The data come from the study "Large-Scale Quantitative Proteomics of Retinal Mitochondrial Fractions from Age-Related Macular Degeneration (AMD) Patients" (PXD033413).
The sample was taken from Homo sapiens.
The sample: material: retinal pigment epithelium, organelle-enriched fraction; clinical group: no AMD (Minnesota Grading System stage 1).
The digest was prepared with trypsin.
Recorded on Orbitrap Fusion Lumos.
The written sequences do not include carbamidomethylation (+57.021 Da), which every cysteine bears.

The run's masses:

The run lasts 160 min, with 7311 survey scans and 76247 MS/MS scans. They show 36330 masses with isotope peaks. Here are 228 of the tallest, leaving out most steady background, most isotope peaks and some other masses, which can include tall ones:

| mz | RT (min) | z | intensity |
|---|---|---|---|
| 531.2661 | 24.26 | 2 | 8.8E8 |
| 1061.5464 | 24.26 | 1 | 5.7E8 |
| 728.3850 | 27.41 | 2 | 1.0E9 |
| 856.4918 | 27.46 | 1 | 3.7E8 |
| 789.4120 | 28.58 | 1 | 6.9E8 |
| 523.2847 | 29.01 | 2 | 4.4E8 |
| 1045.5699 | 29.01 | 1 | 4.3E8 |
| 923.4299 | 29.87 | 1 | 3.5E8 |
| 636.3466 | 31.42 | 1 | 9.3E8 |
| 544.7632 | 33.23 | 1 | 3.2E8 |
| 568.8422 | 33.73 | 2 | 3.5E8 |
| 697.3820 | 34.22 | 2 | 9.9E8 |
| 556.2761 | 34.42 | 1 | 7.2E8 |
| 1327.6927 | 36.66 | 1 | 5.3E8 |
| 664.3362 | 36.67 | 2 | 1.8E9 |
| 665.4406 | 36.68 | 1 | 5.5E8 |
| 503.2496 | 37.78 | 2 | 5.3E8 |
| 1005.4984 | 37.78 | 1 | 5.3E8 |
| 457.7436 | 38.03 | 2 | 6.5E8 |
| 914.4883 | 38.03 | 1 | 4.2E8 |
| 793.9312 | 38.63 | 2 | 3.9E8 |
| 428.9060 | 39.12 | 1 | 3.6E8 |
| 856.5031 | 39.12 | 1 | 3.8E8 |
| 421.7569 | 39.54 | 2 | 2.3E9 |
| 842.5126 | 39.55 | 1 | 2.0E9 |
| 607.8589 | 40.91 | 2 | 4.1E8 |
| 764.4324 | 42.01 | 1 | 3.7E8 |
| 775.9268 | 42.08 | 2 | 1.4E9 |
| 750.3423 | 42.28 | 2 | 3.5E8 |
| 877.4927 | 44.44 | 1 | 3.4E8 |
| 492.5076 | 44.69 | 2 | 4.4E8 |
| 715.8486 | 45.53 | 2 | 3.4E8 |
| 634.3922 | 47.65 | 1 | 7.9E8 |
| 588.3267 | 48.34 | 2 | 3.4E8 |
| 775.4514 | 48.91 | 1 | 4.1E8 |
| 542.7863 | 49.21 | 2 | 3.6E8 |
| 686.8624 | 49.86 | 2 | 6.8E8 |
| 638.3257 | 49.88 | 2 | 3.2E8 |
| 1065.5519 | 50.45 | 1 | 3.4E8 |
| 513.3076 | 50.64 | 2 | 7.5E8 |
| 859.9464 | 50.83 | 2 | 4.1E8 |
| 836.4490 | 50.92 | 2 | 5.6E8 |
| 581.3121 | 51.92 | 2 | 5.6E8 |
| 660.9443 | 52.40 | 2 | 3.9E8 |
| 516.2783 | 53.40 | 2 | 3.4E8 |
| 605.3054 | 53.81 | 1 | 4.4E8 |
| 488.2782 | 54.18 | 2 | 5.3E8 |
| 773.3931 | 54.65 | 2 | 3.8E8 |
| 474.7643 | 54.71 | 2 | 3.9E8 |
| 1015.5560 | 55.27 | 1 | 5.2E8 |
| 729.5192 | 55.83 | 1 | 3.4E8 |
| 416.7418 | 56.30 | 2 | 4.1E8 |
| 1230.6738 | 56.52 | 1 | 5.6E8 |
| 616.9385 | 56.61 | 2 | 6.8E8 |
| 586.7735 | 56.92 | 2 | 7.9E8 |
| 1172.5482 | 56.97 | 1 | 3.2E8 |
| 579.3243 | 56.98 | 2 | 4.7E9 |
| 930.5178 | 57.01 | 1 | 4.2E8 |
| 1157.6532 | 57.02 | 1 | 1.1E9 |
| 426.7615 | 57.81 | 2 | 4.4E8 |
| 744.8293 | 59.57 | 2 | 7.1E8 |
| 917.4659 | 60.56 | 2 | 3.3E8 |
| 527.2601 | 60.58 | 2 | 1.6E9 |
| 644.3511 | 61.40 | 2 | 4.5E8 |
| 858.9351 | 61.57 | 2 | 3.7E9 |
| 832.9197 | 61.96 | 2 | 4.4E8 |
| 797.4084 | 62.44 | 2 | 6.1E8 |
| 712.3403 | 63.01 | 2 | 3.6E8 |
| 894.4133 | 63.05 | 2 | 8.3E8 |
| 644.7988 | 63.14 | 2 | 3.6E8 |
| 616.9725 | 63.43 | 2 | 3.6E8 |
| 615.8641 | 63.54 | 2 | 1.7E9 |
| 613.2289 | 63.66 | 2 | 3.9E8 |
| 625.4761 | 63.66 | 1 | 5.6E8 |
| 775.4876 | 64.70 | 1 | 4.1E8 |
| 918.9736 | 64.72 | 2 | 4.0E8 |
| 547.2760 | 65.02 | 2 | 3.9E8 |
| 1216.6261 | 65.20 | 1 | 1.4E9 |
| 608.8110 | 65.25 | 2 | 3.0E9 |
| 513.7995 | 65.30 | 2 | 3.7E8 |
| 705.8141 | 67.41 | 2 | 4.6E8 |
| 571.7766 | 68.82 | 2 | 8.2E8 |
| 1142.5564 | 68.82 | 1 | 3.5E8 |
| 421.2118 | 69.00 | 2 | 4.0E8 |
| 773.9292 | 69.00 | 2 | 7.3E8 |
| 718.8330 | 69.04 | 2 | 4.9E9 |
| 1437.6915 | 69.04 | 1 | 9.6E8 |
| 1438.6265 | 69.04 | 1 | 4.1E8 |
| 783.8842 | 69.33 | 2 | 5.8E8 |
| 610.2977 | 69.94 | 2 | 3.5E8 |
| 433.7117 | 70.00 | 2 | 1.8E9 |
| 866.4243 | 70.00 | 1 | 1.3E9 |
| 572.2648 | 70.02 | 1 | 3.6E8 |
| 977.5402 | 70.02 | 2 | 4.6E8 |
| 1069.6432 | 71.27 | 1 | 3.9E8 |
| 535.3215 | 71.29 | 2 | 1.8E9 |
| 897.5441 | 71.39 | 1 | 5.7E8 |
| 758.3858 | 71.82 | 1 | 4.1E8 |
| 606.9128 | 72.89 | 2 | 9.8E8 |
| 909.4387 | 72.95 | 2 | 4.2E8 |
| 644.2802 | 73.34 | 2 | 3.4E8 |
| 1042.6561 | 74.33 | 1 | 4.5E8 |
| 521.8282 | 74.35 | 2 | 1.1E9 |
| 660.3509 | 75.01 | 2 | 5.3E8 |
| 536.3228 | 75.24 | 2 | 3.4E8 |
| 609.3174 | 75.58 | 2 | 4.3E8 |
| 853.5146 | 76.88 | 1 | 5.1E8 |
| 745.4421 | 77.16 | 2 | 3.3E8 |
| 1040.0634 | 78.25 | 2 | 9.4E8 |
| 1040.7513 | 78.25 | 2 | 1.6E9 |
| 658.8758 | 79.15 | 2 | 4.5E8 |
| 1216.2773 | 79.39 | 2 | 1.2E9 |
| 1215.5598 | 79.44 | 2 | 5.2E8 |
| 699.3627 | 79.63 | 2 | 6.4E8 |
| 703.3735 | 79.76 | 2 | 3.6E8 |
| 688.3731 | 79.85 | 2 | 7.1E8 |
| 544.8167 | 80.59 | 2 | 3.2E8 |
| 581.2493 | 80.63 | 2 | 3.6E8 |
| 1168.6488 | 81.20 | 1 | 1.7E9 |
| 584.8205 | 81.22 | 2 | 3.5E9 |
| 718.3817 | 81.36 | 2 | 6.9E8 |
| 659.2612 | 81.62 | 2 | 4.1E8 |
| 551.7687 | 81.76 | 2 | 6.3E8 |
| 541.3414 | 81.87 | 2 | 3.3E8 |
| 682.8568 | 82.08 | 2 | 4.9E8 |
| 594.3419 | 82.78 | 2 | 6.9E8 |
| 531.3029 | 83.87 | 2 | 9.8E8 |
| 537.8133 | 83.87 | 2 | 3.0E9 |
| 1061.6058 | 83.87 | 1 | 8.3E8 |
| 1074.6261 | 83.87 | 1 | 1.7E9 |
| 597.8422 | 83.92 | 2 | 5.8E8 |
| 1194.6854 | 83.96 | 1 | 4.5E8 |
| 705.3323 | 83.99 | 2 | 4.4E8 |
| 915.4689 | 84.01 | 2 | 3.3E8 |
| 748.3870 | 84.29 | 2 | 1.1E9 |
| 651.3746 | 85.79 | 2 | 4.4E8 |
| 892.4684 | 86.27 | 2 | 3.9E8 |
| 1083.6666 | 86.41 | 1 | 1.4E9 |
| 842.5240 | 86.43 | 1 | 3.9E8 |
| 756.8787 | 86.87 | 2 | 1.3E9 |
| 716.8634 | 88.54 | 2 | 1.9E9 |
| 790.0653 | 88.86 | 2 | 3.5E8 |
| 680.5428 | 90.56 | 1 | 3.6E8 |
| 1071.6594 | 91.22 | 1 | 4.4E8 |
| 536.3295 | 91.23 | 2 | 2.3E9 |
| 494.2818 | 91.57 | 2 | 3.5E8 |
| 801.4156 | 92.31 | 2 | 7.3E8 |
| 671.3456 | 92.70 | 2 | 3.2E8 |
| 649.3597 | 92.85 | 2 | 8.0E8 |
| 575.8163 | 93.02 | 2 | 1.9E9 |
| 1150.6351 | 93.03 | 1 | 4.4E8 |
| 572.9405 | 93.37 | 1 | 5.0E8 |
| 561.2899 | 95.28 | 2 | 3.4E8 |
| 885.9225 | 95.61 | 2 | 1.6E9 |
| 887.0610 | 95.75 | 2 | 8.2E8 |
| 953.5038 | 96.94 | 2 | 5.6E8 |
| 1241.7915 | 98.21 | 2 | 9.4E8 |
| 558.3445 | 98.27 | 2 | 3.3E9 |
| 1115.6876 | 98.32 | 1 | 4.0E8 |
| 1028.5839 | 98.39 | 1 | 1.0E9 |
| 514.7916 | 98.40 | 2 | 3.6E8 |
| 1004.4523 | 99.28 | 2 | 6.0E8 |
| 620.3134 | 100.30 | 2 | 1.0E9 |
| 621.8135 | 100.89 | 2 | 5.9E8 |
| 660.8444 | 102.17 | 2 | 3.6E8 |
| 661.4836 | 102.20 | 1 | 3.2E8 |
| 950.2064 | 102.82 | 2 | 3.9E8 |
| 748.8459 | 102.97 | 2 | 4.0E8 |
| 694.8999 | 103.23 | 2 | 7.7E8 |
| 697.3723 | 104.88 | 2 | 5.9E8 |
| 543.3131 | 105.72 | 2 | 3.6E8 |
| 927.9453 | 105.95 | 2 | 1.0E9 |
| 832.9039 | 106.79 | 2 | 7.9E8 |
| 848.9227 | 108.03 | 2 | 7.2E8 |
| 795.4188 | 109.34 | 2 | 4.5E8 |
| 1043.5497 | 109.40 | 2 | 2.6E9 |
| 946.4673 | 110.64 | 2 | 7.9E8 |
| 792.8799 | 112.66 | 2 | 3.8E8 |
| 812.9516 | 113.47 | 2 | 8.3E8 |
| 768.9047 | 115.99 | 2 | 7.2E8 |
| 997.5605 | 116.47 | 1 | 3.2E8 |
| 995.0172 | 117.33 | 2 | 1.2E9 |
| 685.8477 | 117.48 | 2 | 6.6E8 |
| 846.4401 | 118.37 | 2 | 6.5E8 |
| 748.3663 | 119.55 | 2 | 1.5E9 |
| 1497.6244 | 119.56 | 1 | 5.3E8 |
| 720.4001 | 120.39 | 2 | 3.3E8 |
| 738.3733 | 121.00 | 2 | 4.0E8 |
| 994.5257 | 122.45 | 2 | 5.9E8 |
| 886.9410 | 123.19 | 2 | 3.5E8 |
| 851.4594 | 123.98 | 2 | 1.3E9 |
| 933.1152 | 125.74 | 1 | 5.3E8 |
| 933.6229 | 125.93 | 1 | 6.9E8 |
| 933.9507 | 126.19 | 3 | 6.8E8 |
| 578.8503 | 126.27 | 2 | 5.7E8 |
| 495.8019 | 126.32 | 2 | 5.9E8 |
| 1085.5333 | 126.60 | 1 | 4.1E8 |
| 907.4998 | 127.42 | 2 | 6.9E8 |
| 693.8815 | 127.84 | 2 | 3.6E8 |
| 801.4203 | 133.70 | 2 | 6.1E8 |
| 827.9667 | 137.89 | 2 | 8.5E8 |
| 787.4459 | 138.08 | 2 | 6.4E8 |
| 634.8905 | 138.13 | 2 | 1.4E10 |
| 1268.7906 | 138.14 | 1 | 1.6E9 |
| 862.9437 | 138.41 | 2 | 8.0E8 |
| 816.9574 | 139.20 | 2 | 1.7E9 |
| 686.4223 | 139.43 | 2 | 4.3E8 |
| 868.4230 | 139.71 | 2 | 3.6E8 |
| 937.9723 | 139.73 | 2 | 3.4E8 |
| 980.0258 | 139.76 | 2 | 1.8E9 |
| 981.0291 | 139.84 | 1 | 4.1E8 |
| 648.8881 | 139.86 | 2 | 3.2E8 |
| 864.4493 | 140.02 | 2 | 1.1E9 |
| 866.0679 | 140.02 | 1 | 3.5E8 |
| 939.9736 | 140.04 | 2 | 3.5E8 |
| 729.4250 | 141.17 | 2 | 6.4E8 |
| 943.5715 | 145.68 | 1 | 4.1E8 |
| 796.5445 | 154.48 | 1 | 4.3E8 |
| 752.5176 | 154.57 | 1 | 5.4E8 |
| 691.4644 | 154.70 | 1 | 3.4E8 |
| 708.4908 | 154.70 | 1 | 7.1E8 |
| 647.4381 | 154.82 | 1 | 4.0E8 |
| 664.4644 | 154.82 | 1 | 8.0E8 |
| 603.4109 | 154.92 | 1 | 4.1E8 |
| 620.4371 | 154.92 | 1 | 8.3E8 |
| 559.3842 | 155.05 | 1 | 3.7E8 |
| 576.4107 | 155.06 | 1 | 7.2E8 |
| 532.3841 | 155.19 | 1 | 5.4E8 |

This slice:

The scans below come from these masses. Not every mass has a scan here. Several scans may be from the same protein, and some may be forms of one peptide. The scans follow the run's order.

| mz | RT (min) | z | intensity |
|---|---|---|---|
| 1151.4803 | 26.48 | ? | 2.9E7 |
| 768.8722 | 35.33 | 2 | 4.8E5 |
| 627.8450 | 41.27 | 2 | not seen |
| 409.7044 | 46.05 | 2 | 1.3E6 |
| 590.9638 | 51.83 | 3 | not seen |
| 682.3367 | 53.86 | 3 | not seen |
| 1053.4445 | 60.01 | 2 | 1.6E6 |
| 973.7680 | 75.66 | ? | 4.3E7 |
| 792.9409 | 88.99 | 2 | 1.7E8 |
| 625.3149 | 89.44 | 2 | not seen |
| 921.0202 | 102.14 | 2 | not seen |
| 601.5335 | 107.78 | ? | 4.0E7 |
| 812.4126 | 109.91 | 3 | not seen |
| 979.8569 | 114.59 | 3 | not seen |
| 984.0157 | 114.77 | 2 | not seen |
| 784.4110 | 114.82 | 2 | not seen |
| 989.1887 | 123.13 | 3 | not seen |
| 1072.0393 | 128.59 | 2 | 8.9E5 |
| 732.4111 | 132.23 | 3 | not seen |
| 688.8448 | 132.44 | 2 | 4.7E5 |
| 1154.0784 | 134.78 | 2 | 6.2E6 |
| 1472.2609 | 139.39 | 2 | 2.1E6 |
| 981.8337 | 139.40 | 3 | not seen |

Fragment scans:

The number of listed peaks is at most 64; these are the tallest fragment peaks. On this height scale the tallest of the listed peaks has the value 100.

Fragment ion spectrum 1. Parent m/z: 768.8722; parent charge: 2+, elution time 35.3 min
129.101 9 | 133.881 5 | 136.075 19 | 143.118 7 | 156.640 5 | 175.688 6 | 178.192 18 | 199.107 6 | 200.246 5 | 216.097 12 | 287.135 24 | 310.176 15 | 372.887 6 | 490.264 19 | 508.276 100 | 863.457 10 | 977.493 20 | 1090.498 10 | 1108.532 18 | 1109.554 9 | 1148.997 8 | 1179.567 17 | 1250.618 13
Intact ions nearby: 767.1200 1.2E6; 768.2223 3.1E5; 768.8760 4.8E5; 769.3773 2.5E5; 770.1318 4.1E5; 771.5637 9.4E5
Proposed peptide: TNAAAMNMGRPFQK
Estimated confidence: 0.90
Fragment matches: 287.135 -> b3; 977.493 -> y8; 1108.532 -> y9; 1179.567 -> y10; 1250.618 -> y11; 216.097 -> b2; 863.457 -> y7; 129.101 -> y1-H2O

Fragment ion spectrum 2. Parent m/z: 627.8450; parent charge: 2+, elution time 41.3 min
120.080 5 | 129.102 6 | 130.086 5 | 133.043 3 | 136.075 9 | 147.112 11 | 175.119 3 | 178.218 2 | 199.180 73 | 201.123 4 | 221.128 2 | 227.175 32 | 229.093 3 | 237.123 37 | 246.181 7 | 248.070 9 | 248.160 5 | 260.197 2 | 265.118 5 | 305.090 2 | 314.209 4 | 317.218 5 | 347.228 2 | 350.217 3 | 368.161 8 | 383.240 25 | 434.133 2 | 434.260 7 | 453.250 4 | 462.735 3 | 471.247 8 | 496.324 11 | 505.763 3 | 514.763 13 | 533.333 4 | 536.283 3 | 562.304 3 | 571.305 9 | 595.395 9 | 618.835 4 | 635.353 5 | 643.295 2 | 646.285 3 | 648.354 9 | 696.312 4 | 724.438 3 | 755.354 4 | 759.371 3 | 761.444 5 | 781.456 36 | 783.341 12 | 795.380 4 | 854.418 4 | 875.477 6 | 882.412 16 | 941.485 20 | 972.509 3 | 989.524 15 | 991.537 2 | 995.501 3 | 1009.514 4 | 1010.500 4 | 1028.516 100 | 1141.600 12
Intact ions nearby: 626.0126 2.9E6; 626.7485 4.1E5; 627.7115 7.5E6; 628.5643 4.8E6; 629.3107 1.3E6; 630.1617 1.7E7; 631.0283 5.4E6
Proposed peptide: ILSCGEVIHVK
Estimated confidence: 0.99
Fragment matches: 1028.516 -> y9; 199.180 -> a2; 781.456 -> y7; 227.175 -> b2; 383.240 -> y3; 941.485 -> y8; 514.763 -> y9 2+; 1141.600 -> y10; 147.112 -> y1; 496.324 -> y4; 571.305 -> y10 2+; 595.395 -> y5; 248.070 -> internal SC; 471.247 -> y8 2+; 246.181 -> y2; 129.102 -> y1-H2O; 130.086 -> y1-NH3; 201.123 -> internal LS; 618.835 -> precursor-H2O 2+; 314.209 -> b3; 1010.500 -> y9-H2O; 1009.514 -> b9; 724.438 -> y6; 133.043 -> imm C(cam); 759.371 -> b7; 350.217 -> internal VIH; 462.735 -> y8-NH3 2+; 562.304 -> y10-H2O 2+; 305.090 -> internal SCG; 434.133 -> internal SCGE

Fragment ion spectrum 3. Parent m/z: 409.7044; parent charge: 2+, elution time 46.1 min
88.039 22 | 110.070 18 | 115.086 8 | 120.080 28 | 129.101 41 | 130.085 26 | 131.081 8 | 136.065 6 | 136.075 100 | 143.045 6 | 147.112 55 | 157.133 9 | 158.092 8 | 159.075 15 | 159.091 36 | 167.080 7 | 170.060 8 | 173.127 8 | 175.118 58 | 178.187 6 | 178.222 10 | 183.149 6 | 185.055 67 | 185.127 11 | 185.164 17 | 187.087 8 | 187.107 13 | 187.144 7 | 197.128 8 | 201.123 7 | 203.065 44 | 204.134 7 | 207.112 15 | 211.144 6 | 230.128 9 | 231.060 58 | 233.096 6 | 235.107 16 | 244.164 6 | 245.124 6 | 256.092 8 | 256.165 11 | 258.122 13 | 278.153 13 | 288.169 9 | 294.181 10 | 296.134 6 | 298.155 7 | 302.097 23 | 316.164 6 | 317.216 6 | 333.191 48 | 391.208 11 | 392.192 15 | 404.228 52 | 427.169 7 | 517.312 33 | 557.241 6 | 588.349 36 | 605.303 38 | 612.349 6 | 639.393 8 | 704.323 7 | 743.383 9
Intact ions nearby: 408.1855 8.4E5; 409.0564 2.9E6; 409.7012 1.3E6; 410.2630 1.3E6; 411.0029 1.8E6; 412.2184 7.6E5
Proposed peptide: DDALAWK
Estimated confidence: 0.99
Fragment matches: 231.060 -> b2; 147.112 -> y1; 404.228 -> y3; 333.191 -> y2; 203.065 -> a2; 129.101 -> y1-H2O; 588.349 -> y5; 159.091 -> imm W; 517.312 -> y4; 130.085 -> y1-NH3; 302.097 -> b3; 88.039 -> a1; 256.165 -> internal ALA; 316.164 -> y2-NH3

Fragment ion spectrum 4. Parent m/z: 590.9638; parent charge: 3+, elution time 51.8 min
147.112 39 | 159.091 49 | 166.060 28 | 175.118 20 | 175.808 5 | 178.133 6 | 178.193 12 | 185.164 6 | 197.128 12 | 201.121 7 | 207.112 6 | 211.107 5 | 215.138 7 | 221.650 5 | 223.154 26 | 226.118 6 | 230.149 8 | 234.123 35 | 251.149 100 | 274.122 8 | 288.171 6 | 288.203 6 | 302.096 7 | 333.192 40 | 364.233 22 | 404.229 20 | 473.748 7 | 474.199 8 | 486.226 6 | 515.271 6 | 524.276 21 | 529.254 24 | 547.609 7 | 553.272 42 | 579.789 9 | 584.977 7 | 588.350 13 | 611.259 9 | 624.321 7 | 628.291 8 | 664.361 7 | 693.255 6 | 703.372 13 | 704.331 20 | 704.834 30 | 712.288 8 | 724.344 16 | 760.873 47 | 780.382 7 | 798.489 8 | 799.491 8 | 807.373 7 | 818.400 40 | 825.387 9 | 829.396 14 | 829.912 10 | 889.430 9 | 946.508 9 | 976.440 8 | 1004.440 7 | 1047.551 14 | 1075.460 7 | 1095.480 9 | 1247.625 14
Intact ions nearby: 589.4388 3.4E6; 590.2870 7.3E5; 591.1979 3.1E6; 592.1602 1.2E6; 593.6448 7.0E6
Compared with scan 3, this peptide measures about 952.48 Da heavier. The peaks in common include scan 3's y1, y2, y3 and y5.
Proposed peptide: LHLCAETKDDALAWK
Estimated confidence: 0.99
Fragment matches: 251.149 -> b2; 159.091 -> imm W; 760.873 -> y13 2+; 553.272 -> y14 3+; 818.400 -> y7; 333.192 -> y2; 147.112 -> y1; 704.834 -> y12 2+ iso1; 223.154 -> a2; 364.233 -> b3; 524.276 -> y9 2+; 704.331 -> y12 2+; 404.229 -> y3; 724.344 -> b6; 1247.625 -> y11; 829.396 -> y14 2+; 1047.551 -> y9; 703.372 -> y6; 588.350 -> y5; 579.789 -> y10-H2O 2+; 946.508 -> y8; 825.387 -> b7; 274.122 -> internal LC; 230.149 -> internal TK; 474.199 -> internal LCAE; 624.321 -> y11 2+; 473.748 -> y8 2+; 807.373 -> b7-H2O; 302.096 -> internal DDA; 515.271 -> y9-H2O 2+

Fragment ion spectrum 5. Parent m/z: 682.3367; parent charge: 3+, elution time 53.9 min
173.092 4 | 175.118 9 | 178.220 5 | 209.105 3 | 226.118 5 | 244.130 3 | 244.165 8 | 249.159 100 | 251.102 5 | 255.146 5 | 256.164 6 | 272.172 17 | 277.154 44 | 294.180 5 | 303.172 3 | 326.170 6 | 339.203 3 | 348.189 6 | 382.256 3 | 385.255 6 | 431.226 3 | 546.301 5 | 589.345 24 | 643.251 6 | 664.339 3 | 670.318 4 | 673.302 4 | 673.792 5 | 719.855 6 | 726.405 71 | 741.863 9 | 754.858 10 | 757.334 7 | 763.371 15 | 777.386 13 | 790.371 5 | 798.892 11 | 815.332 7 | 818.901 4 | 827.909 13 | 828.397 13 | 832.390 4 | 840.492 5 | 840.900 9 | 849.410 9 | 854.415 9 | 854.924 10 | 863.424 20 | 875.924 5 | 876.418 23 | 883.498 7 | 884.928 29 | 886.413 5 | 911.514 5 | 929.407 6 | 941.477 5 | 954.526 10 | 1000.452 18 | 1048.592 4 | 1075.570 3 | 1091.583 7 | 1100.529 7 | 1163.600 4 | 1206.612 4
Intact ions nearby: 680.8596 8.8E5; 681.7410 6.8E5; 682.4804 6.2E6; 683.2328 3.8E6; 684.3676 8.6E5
Proposed peptide: YLATASTMDHAR(+0.98)HGFLPR
Estimated confidence: 0.90
Fragment matches: 249.159 -> a2; 726.405 -> y6; 277.154 -> b2; 884.928 -> y16 2+; 589.345 -> y5; 876.418 -> y16-NH3 2+; 272.172 -> y2; 763.371 -> y13 2+; 798.892 -> y14 2+; 954.526 -> y8; 754.858 -> y13-NH3 2+; 175.118 -> y1; 849.410 -> y15 2+; 840.900 -> y15-NH3 2+; 1091.583 -> y9; 883.498 -> y7; 348.189 -> b3; 719.855 -> y12 2+; 385.255 -> y3; 875.924 -> y16-H2O 2+; 226.118 -> internal ATA-H2O; 790.371 -> y14-NH3 2+; 941.477 -> y17 2+; 255.146 -> y2-NH3; 546.301 -> y9 2+; 173.092 -> internal AT; 1206.612 -> y10; 209.105 -> internal HA; 244.130 -> internal ATA; 431.226 -> b4-H2O

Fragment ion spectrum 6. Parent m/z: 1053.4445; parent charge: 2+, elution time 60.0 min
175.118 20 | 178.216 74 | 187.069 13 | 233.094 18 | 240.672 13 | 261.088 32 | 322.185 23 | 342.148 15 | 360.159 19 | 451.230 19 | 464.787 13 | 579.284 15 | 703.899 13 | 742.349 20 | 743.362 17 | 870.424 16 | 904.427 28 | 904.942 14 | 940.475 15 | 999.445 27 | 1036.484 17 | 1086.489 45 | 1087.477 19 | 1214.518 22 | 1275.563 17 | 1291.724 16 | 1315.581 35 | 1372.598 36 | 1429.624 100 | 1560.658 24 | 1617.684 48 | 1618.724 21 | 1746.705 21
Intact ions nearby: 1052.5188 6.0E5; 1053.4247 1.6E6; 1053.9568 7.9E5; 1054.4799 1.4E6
Proposed peptide: EMVEGMGGTQSEQYQEFR
Estimated confidence: 0.99
Fragment matches: 1429.624 -> y12; 1617.684 -> y14; 1086.489 -> y8; 1372.598 -> y11; 1315.581 -> y10; 261.088 -> b2; 999.445 -> y7; 1560.658 -> y13; 322.185 -> y2; 1746.705 -> y15; 175.118 -> y1; 742.349 -> y5; 360.159 -> b3; 451.230 -> y3; 233.094 -> a2; 342.148 -> b3-H2O; 579.284 -> y4; 187.069 -> internal EG

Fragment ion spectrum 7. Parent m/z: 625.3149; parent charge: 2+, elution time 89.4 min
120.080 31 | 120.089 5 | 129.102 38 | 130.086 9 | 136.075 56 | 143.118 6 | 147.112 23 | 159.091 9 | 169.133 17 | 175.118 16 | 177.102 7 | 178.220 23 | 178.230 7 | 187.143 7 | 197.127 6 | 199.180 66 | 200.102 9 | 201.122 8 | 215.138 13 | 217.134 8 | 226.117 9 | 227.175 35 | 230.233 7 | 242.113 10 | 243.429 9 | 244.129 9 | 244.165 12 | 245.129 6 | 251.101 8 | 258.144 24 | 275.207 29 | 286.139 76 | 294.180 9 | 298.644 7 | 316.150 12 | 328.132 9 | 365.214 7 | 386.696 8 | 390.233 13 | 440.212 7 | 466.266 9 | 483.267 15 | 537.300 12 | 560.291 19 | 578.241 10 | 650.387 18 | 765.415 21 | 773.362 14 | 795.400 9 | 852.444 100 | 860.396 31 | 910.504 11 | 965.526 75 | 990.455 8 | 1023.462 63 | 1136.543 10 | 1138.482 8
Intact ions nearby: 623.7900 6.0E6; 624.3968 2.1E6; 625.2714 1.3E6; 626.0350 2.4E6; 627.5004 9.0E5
Proposed peptide: ILYSFCTAFK
Estimated confidence: 0.99
Fragment matches: 199.180 -> a2; 1023.462 -> y8; 136.075 -> imm Y; 129.102 -> y1-H2O; 227.175 -> b2; 860.396 -> y7; 120.080 -> imm F; 147.112 -> y1; 773.362 -> y6; 390.233 -> b3; 1136.543 -> y9; 466.266 -> y4; 294.180 -> y2; 130.086 -> y1-NH3; 365.214 -> y3
Another precursor seems to contribute: DGIISDIFDKK (2+, m/z 625.83): 275.207 -> y2; 286.139 -> b3; 537.300 -> y4; 650.387 -> y5; 765.415 -> y6; 852.444 -> y7; 965.526 -> y8

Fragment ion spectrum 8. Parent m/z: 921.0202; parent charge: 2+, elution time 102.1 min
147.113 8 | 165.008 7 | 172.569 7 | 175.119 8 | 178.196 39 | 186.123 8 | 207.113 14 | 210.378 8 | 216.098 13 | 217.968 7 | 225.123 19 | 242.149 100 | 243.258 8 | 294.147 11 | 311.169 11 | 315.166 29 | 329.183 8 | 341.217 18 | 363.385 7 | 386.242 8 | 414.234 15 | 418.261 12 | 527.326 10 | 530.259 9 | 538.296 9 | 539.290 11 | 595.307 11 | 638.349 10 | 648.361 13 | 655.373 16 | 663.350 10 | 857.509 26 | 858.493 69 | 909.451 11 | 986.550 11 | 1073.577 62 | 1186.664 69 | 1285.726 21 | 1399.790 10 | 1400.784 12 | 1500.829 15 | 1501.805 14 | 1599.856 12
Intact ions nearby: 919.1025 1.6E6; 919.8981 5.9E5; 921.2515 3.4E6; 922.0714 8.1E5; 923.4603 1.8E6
Proposed peptide: LQVTNVLSQPLTQ(+0.98)ATVK
Estimated confidence: 0.95
Fragment matches: 242.149 -> b2; 858.493 -> y8; 1186.664 -> y11; 1073.577 -> y10; 315.166 -> internal VTN; 1285.726 -> y12; 225.123 -> b2-NH3; 341.217 -> b3; 655.373 -> b6; 414.234 -> internal VTNV; 1500.829 -> y14; 648.361 -> y6; 216.098 -> internal TN; 1400.784 -> y13 iso1; 418.261 -> y4; 539.290 -> b5-NH3; 986.550 -> y9; 311.169 -> internal QVT-H2O; 638.349 -> b6-NH3; 1399.790 -> y13; 538.296 -> b5-H2O; 329.183 -> internal QVT; 147.113 -> y1

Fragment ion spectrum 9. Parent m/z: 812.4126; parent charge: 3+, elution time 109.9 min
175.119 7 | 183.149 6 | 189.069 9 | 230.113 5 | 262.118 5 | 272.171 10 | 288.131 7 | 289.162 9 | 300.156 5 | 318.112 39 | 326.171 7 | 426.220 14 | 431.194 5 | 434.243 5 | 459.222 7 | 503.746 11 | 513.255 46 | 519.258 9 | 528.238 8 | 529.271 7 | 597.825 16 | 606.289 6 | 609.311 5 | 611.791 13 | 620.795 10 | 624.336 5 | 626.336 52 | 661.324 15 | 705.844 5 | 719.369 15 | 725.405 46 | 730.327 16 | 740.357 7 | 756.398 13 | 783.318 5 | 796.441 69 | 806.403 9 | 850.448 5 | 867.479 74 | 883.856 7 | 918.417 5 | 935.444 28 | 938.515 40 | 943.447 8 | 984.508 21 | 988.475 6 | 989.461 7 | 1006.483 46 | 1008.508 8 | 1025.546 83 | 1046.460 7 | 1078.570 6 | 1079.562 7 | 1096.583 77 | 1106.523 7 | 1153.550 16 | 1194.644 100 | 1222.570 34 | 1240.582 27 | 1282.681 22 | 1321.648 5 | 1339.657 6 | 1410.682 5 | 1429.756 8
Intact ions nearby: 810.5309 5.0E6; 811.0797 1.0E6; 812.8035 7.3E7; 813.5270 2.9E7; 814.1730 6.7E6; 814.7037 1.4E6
Proposed peptide: KNFESLSEAFSVASAAAVLSHNR
Estimated confidence: 0.99
Fragment matches: 1025.546 -> y10; 1096.583 -> y11; 867.479 -> y8; 796.441 -> y7; 626.336 -> y5; 1006.483 -> b9; 513.255 -> y4; 725.405 -> y6; 938.515 -> y9; 1222.570 -> b11-H2O; 935.444 -> b8; 1240.582 -> b11; 1282.681 -> y13; 1153.550 -> b10; 661.324 -> b12-H2O 2+; 719.369 -> b6; 426.220 -> y3; 611.791 -> b11-H2O 2+; 503.746 -> b9 2+; 620.795 -> b11 2+; 519.258 -> b4; 289.162 -> y2; 806.403 -> b7; 1429.756 -> y14; 740.357 -> b14-H2O 2+; 459.222 -> b8-H2O 2+; 175.119 -> y1; 1079.562 -> y11-NH3; 989.461 -> b9-NH3; 606.289 -> b5; 1078.570 -> y11-H2O; 1339.657 -> b12; 988.475 -> b9-H2O; 434.243 -> y8 2+; 1410.682 -> b13; 262.118 -> internal NF; 609.311 -> y5-NH3; 1321.648 -> b12-H2O; 850.448 -> y8-NH3; 705.844 -> b13 2+; 230.113 -> internal ASA; 918.417 -> b8-NH3
Another precursor seems to contribute: MGELPLDINIQEPR (2+, m/z 812.92): 189.069 -> b2; 272.171 -> y2; 318.112 -> b3; 431.194 -> b4; 529.271 -> y4; 756.398 -> y6; 984.508 -> y8; 1194.644 -> y10

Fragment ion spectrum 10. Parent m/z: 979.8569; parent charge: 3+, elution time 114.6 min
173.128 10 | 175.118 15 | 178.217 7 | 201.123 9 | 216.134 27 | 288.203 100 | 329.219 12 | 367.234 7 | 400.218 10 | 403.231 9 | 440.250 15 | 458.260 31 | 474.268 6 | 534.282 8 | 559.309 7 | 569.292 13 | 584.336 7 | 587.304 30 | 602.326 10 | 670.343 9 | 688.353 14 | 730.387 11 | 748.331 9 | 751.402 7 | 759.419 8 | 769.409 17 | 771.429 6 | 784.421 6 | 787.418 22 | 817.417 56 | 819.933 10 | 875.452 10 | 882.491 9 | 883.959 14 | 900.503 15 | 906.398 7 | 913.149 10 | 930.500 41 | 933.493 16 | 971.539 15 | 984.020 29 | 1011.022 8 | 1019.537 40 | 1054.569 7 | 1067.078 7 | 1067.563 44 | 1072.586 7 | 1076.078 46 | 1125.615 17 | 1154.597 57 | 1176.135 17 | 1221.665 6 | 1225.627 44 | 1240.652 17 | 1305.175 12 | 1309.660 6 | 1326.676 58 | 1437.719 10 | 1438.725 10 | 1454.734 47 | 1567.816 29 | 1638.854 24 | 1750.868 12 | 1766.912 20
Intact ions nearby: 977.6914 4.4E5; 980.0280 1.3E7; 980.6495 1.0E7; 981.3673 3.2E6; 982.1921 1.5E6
Proposed peptide: LSKEETVLATVQALQTASHLSQQADLR
Estimated confidence: 0.99
Fragment matches: 288.203 -> y2; 1326.676 -> y12; 1154.597 -> y10; 817.417 -> y7; 1454.734 -> y13; 1076.078 -> y20 2+; 1225.627 -> y11; 1067.563 -> y9; 930.500 -> y8; 1019.537 -> y19 2+; 458.260 -> b4; 587.304 -> b5; 1567.816 -> y14; 984.020 -> y18 2+; 216.134 -> internal SK; 1638.854 -> y15; 787.418 -> b7; 1766.912 -> y16; 769.409 -> b7-H2O; 1125.615 -> y21 2+; 1176.135 -> y22 2+; 1240.652 -> y23 2+; 933.493 -> y17 2+; 440.250 -> b4-H2O; 900.503 -> b8; 971.539 -> b9; 175.118 -> y1; 883.959 -> y16 2+; 688.353 -> b6; 569.292 -> b5-H2O; 329.219 -> b3; 1305.175 -> y24 2+; 730.387 -> y6; 819.933 -> y15 2+; 875.452 -> y16-NH3 2+; 913.149 -> y25 3+; 602.326 -> y5; 1438.725 -> y13-NH3 iso1; 1437.719 -> y13-NH3; 400.218 -> internal ATVQ; 173.128 -> a2; 403.231 -> y3; 882.491 -> b8-H2O; 670.343 -> b6-H2O; 201.123 -> b2; 1011.022 -> y19-NH3 2+; 759.419 -> a7; 534.282 -> y9 2+; 1054.569 -> b10-H2O; 1067.078 -> y20-H2O 2+; 559.309 -> a5; 1072.586 -> b10; 1309.660 -> y12-NH3; 474.268 -> y4; 784.421 -> y14 2+

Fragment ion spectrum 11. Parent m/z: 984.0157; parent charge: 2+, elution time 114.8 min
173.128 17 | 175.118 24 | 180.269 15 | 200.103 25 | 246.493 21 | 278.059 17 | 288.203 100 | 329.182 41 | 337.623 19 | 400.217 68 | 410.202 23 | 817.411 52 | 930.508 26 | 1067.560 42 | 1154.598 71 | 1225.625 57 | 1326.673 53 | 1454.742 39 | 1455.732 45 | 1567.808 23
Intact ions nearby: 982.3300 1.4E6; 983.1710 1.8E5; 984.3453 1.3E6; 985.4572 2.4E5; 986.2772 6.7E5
Against scan 10, this peptide measures about 970.53 Da lighter. The peaks in common include that scan's y7, y8, y9, y10, y11, y12, y13 and y14.
Proposed peptide: TVQALQTASHLSQQADLR
Estimated confidence: 0.99
Fragment matches: 288.203 -> y2; 1154.598 -> y10; 400.217 -> b4; 1225.625 -> y11; 1326.673 -> y12; 817.411 -> y7; 1067.560 -> y9; 329.182 -> b3; 1454.742 -> y13; 930.508 -> y8; 200.103 -> internal QA; 175.118 -> y1; 1567.808 -> y14; 173.128 -> a2

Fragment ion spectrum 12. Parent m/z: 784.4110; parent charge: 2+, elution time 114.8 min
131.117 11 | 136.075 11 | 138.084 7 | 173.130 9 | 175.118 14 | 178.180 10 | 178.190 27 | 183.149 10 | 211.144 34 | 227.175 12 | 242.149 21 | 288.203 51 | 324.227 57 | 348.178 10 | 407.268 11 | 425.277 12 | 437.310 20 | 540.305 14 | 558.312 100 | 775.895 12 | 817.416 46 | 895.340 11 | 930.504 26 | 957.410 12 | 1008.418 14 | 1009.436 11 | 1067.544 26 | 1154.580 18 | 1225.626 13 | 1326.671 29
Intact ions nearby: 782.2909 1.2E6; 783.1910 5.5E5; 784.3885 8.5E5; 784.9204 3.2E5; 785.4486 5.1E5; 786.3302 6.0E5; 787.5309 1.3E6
Against scan 11, this peptide measures about 399.21 Da lighter. The peaks in common include that scan's y1, y2, y7, y8, y10, y11 and y12.
Proposed peptide: LQTASHLSQQADLR
Estimated confidence: 0.99
Fragment matches: 288.203 -> y2; 817.416 -> y7; 1326.671 -> y12; 930.504 -> y8; 242.149 -> b2; 1154.580 -> y10; 175.118 -> y1; 1225.626 -> y11; 775.895 -> precursor-NH3 2+

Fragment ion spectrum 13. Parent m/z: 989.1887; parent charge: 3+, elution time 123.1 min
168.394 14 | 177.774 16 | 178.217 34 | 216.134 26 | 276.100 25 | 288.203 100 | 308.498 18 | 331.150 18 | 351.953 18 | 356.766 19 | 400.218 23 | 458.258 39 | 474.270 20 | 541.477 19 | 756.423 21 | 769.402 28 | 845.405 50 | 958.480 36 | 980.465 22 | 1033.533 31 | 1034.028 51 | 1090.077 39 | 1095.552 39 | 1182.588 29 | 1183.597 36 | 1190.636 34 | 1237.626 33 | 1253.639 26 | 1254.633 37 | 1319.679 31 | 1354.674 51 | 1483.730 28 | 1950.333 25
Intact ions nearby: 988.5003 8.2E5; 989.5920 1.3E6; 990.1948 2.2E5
Proposed peptide: LSKEETVLATVQALQTASHLS(+27.99)QQADLR
Estimated confidence: 0.40
Could also be: something else - 0.60
Fragment matches: 288.203 -> y2; 1034.028 -> y19 2+ iso1; 1354.674 -> y12; 845.405 -> y7; 1090.077 -> y20 2+; 1095.552 -> y9; 458.258 -> b4; 1254.633 -> y23 2+; 1183.597 -> y10 iso1; 958.480 -> y8; 1237.626 -> b23-H2O 2+; 1033.533 -> y19 2+; 1182.588 -> y10; 769.402 -> b7-H2O; 216.134 -> internal SK; 1253.639 -> y11; 400.218 -> internal ATVQ; 474.270 -> y4

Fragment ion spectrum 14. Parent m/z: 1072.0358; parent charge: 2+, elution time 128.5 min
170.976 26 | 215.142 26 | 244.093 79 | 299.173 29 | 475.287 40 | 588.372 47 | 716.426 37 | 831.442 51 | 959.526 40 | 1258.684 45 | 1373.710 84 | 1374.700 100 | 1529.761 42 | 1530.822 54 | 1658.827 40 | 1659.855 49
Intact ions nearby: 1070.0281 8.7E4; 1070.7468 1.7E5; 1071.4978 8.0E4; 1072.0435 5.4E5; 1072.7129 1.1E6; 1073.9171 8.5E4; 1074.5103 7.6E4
Proposed peptide: GEGLQEGVDWLQDQIQTVK
Estimated confidence: 0.99
Fragment matches: 1373.710 -> y11; 244.093 -> b3; 831.442 -> y7; 588.372 -> y5; 1258.684 -> y10; 959.526 -> y8; 475.287 -> y4; 1658.827 -> y14; 716.426 -> y6; 299.173 -> internal GLQ

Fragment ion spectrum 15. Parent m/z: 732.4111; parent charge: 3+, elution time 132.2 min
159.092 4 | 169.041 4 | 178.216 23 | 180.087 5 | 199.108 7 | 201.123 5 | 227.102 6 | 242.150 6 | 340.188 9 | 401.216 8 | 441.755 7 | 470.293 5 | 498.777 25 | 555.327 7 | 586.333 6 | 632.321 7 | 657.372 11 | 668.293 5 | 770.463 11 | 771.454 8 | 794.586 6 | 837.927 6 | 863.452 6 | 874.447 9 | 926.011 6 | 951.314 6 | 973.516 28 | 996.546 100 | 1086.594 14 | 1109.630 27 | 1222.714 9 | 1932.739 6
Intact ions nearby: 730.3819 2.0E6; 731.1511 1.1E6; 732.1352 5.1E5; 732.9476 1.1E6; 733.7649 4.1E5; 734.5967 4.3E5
Proposed peptide: unknown

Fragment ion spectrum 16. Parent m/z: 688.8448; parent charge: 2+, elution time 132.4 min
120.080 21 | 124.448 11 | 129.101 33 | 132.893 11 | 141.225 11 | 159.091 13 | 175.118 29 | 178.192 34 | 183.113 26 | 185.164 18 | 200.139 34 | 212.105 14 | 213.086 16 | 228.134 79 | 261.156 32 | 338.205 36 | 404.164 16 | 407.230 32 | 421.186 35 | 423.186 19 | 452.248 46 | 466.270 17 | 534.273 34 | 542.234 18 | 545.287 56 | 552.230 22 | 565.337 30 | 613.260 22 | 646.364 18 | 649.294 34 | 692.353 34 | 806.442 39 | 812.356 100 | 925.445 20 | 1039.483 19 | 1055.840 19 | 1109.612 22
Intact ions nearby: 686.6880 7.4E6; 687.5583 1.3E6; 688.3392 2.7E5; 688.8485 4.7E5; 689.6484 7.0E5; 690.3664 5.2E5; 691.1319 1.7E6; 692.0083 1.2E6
Proposed peptide: (-17.03)-QILNIYDLCNK
Estimated confidence: 0.99
Fragment matches: 812.356 -> y6; 452.248 -> b4; 338.205 -> b3; 421.186 -> y3; 534.273 -> y4; 649.294 -> y5; 129.101 -> y1-H2O; 261.156 -> y2; 565.337 -> b5; 925.445 -> y7; 1039.483 -> y8; 404.164 -> y3-NH3

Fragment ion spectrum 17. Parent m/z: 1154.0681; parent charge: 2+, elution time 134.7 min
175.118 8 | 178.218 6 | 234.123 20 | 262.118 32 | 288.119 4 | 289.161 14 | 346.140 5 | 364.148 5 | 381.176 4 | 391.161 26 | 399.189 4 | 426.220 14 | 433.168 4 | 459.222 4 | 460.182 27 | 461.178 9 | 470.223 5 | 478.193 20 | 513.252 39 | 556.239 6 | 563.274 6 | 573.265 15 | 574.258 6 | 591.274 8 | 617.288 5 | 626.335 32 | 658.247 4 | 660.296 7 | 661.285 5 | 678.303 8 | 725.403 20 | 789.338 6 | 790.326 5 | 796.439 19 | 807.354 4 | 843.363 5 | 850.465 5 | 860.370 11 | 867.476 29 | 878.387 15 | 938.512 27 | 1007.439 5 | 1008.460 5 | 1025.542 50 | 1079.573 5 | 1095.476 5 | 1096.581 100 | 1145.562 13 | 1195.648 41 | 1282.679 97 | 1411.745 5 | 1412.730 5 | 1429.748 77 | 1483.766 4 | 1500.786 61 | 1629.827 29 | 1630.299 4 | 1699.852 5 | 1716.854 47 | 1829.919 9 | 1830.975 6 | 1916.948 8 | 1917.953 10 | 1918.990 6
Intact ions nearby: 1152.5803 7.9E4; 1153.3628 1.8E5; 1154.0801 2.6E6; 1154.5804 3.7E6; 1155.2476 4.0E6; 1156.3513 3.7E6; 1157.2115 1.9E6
Compared with scan 9, the neutral mass is about 128.09 Da lighter. Recurring here: scan 9's y6, y7, y8, y9, y10, y11, y13 and y14. Shifted by that mass: scan 9's b4 to 391.161 (b3 here), b5 to 478.193 (b4 here), b6 to 591.274 (b5 here), b7 to 678.303 (b6 here), b8 to 807.354 (b7 here).
Proposed peptide: NFESLSEAFSVASAAAVLSHNR
Estimated confidence: 0.99
Fragment matches: 1096.581 -> y11; 1282.679 -> y13; 1429.748 -> y14; 1500.786 -> y15; 1025.542 -> y10; 1716.854 -> y17; 1195.648 -> y12; 513.252 -> y4; 626.335 -> y5; 262.118 -> b2; 867.476 -> y8; 1629.827 -> y16; 460.182 -> b4-H2O; 938.512 -> y9; 391.161 -> b3; 478.193 -> b4; 725.403 -> y6; 234.123 -> a2; 796.439 -> y7; 573.265 -> b5-H2O; 878.387 -> b8; 426.220 -> y3; 289.161 -> y2; 1145.562 -> precursor-NH3 2+; 860.370 -> b8-H2O; 678.303 -> b6; 591.274 -> b5; 175.118 -> y1; 660.296 -> b6-H2O; 789.338 -> b7-H2O; 1412.730 -> y14-NH3; 364.148 -> internal FES; 346.140 -> internal FES-H2O; 790.326 -> b7-NH3; 1411.745 -> y14-H2O; 1007.439 -> b9-H2O; 661.285 -> b6-NH3; 807.354 -> b7; 1483.766 -> y15-NH3; 288.119 -> internal SEA

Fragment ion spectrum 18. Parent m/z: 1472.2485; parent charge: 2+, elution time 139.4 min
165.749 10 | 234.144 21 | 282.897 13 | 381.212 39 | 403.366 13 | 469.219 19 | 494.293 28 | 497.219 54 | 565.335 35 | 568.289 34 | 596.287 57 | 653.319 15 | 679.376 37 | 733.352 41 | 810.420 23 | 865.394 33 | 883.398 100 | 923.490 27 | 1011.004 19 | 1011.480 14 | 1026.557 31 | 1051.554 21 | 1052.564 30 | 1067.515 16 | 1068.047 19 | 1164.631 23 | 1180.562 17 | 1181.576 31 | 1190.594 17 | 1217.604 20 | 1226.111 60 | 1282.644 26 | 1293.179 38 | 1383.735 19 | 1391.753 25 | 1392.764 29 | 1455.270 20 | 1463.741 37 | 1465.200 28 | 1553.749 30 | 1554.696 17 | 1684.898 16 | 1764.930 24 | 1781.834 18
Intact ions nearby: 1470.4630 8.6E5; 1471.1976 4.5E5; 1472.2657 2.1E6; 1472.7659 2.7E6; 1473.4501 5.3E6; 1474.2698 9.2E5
Proposed peptide: LMDHVGTEPSIKEDQVIQLMNAIFSK
Estimated confidence: 0.99
Fragment matches: 883.398 -> b8; 596.287 -> b5; 497.219 -> b4; 381.212 -> y3; 1463.741 -> precursor-NH3 2+; 679.376 -> y6; 565.335 -> y5; 568.289 -> a5; 865.394 -> b8-H2O; 1181.576 -> b21-NH3 2+; 1392.764 -> y12 iso1; 494.293 -> y4; 923.490 -> y8; 1391.753 -> y12; 810.420 -> y7; 1164.631 -> y10; 1051.554 -> y9; 234.144 -> y2; 1011.004 -> b18 2+; 469.219 -> a4; 1180.562 -> b11; 653.319 -> b6

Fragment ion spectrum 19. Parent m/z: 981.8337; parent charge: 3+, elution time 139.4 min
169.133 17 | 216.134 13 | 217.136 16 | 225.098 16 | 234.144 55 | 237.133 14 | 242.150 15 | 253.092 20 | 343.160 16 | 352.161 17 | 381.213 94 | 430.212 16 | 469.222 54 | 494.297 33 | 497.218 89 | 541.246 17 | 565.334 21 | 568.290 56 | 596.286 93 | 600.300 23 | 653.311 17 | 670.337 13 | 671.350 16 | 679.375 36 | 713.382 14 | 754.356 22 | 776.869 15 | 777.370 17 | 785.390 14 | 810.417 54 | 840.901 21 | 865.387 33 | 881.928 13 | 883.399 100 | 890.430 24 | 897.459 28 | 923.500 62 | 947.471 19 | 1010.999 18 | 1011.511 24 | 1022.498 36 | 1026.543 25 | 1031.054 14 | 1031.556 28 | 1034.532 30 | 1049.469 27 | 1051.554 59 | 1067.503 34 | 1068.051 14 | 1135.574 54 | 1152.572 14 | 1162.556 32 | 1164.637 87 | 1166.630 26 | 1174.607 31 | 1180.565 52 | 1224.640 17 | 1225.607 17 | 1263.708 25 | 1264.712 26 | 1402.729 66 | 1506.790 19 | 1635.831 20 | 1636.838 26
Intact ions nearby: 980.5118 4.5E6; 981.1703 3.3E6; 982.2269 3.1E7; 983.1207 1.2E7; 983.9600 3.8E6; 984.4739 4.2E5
Same neutral mass as scan 18, in a different charge state and at about the same time. The peaks in common include that scan's y3, y4, y5, y6, y7, y8, y9 and y10.
Proposed peptide: LMDHVGTEPSIKEDQVIQLMNAIFSK
Estimated confidence: 0.99
Fragment matches: 883.399 -> b8; 381.213 -> y3; 596.286 -> b5; 497.218 -> b4; 1164.637 -> y10; 923.500 -> y8; 1051.554 -> y9; 568.290 -> a5; 234.144 -> y2; 469.222 -> a4; 810.417 -> y7; 1180.565 -> b11; 679.375 -> y6; 494.297 -> y4; 865.387 -> b8-H2O; 1162.556 -> b11-H2O; 1174.607 -> y21 2+; 1034.532 -> y9-NH3; 1031.556 -> y18 2+ iso1; 1049.469 -> b10-H2O; 1636.838 -> y14 iso1; 1264.712 -> y11 iso1; 1263.708 -> y11; 890.430 -> b16 2+; 754.356 -> b7; 565.334 -> y5; 840.901 -> b15 2+; 1635.831 -> y14; 253.092 -> internal DH; 1506.790 -> y13; 1010.999 -> b18 2+; 352.161 -> internal DHV; 777.370 -> b14 2+ iso1; 653.311 -> b6; 1225.607 -> b22 2+; 225.098 -> internal DH-CO; 343.160 -> internal DQV; 217.136 -> a2; 430.212 -> internal LMNA; 242.150 -> internal IQ; 776.869 -> b14 2+; 237.133 -> internal HV; 1031.054 -> y18 2+; 1152.572 -> a11; 881.928 -> b16-NH3 2+; 670.337 -> internal PSIKED; 216.134 -> y2-H2O

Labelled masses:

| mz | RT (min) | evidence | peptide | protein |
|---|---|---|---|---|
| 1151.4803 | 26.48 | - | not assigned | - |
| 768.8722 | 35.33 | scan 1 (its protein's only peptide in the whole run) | TNAAAMNMGRPFQK | LARP4 (rests on one peptide) |
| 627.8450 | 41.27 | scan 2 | ILSCGEVIHVK | PPA2 |
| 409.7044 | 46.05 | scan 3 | DDALAWK | PLEKHB1 |
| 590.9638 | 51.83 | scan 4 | LHLCAETKDDALAWK | PLEKHB1 |
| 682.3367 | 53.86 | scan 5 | YLATASTMDHAR(+0.98)HGFLPR | MBP |
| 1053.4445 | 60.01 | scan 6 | EMVEGMGGTQSEQYQEFR | PIK3C3 |
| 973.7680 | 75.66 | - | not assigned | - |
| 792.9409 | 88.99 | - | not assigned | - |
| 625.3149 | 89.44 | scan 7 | ILYSFCTAFK | RABGAP1L |
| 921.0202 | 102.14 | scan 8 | LQVTNVLSQPLTQ(+0.98)ATVK | RPN2 |
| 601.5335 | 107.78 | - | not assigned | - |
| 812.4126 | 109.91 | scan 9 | KNFESLSEAFSVASAAAVLSHNR | RPN2 |
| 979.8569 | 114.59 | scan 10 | LSKEETVLATVQALQTASHLSQQADLR | RPN2 |
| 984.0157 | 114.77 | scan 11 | TVQALQTASHLSQQADLR | RPN2 |
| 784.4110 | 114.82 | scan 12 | LQTASHLSQQADLR | RPN2 |
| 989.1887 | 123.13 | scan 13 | LSKEETVLATVQALQTASHLS(+27.99)QQADLR (only a guess) | RPN2, if the peptide is right |
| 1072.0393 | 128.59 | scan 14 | GEGLQEGVDWLQDQIQTVK | ARL6 |
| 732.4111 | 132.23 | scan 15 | not assigned | - |
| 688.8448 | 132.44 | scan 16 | (-17.03)-QILNIYDLCNK | VPS11 |
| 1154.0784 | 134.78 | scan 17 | NFESLSEAFSVASAAAVLSHNR | RPN2 |
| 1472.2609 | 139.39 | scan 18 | LMDHVGTEPSIKEDQVIQLMNAIFSK | RPN2 |
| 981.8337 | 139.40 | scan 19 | LMDHVGTEPSIKEDQVIQLMNAIFSK | RPN2 |

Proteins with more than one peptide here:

- Scans 3 and 4: 2 peptides of Pleckstrin homology domain-containing family B member 1 (PLEKHB1, Q9UF11). These scans cover residues 106-120 of its 243 residues.
- Scans 8, 9, 10, 11, 12, 17, 18 and 19: 7 peptides of Dolichyl-diphosphooligosaccharide--protein glycosyltransferase subunit 2 (RPN2, P04844). These scans cover residues 152-178, 218-266 and 290-306 of its 631 residues. Scan 13 may belong here too.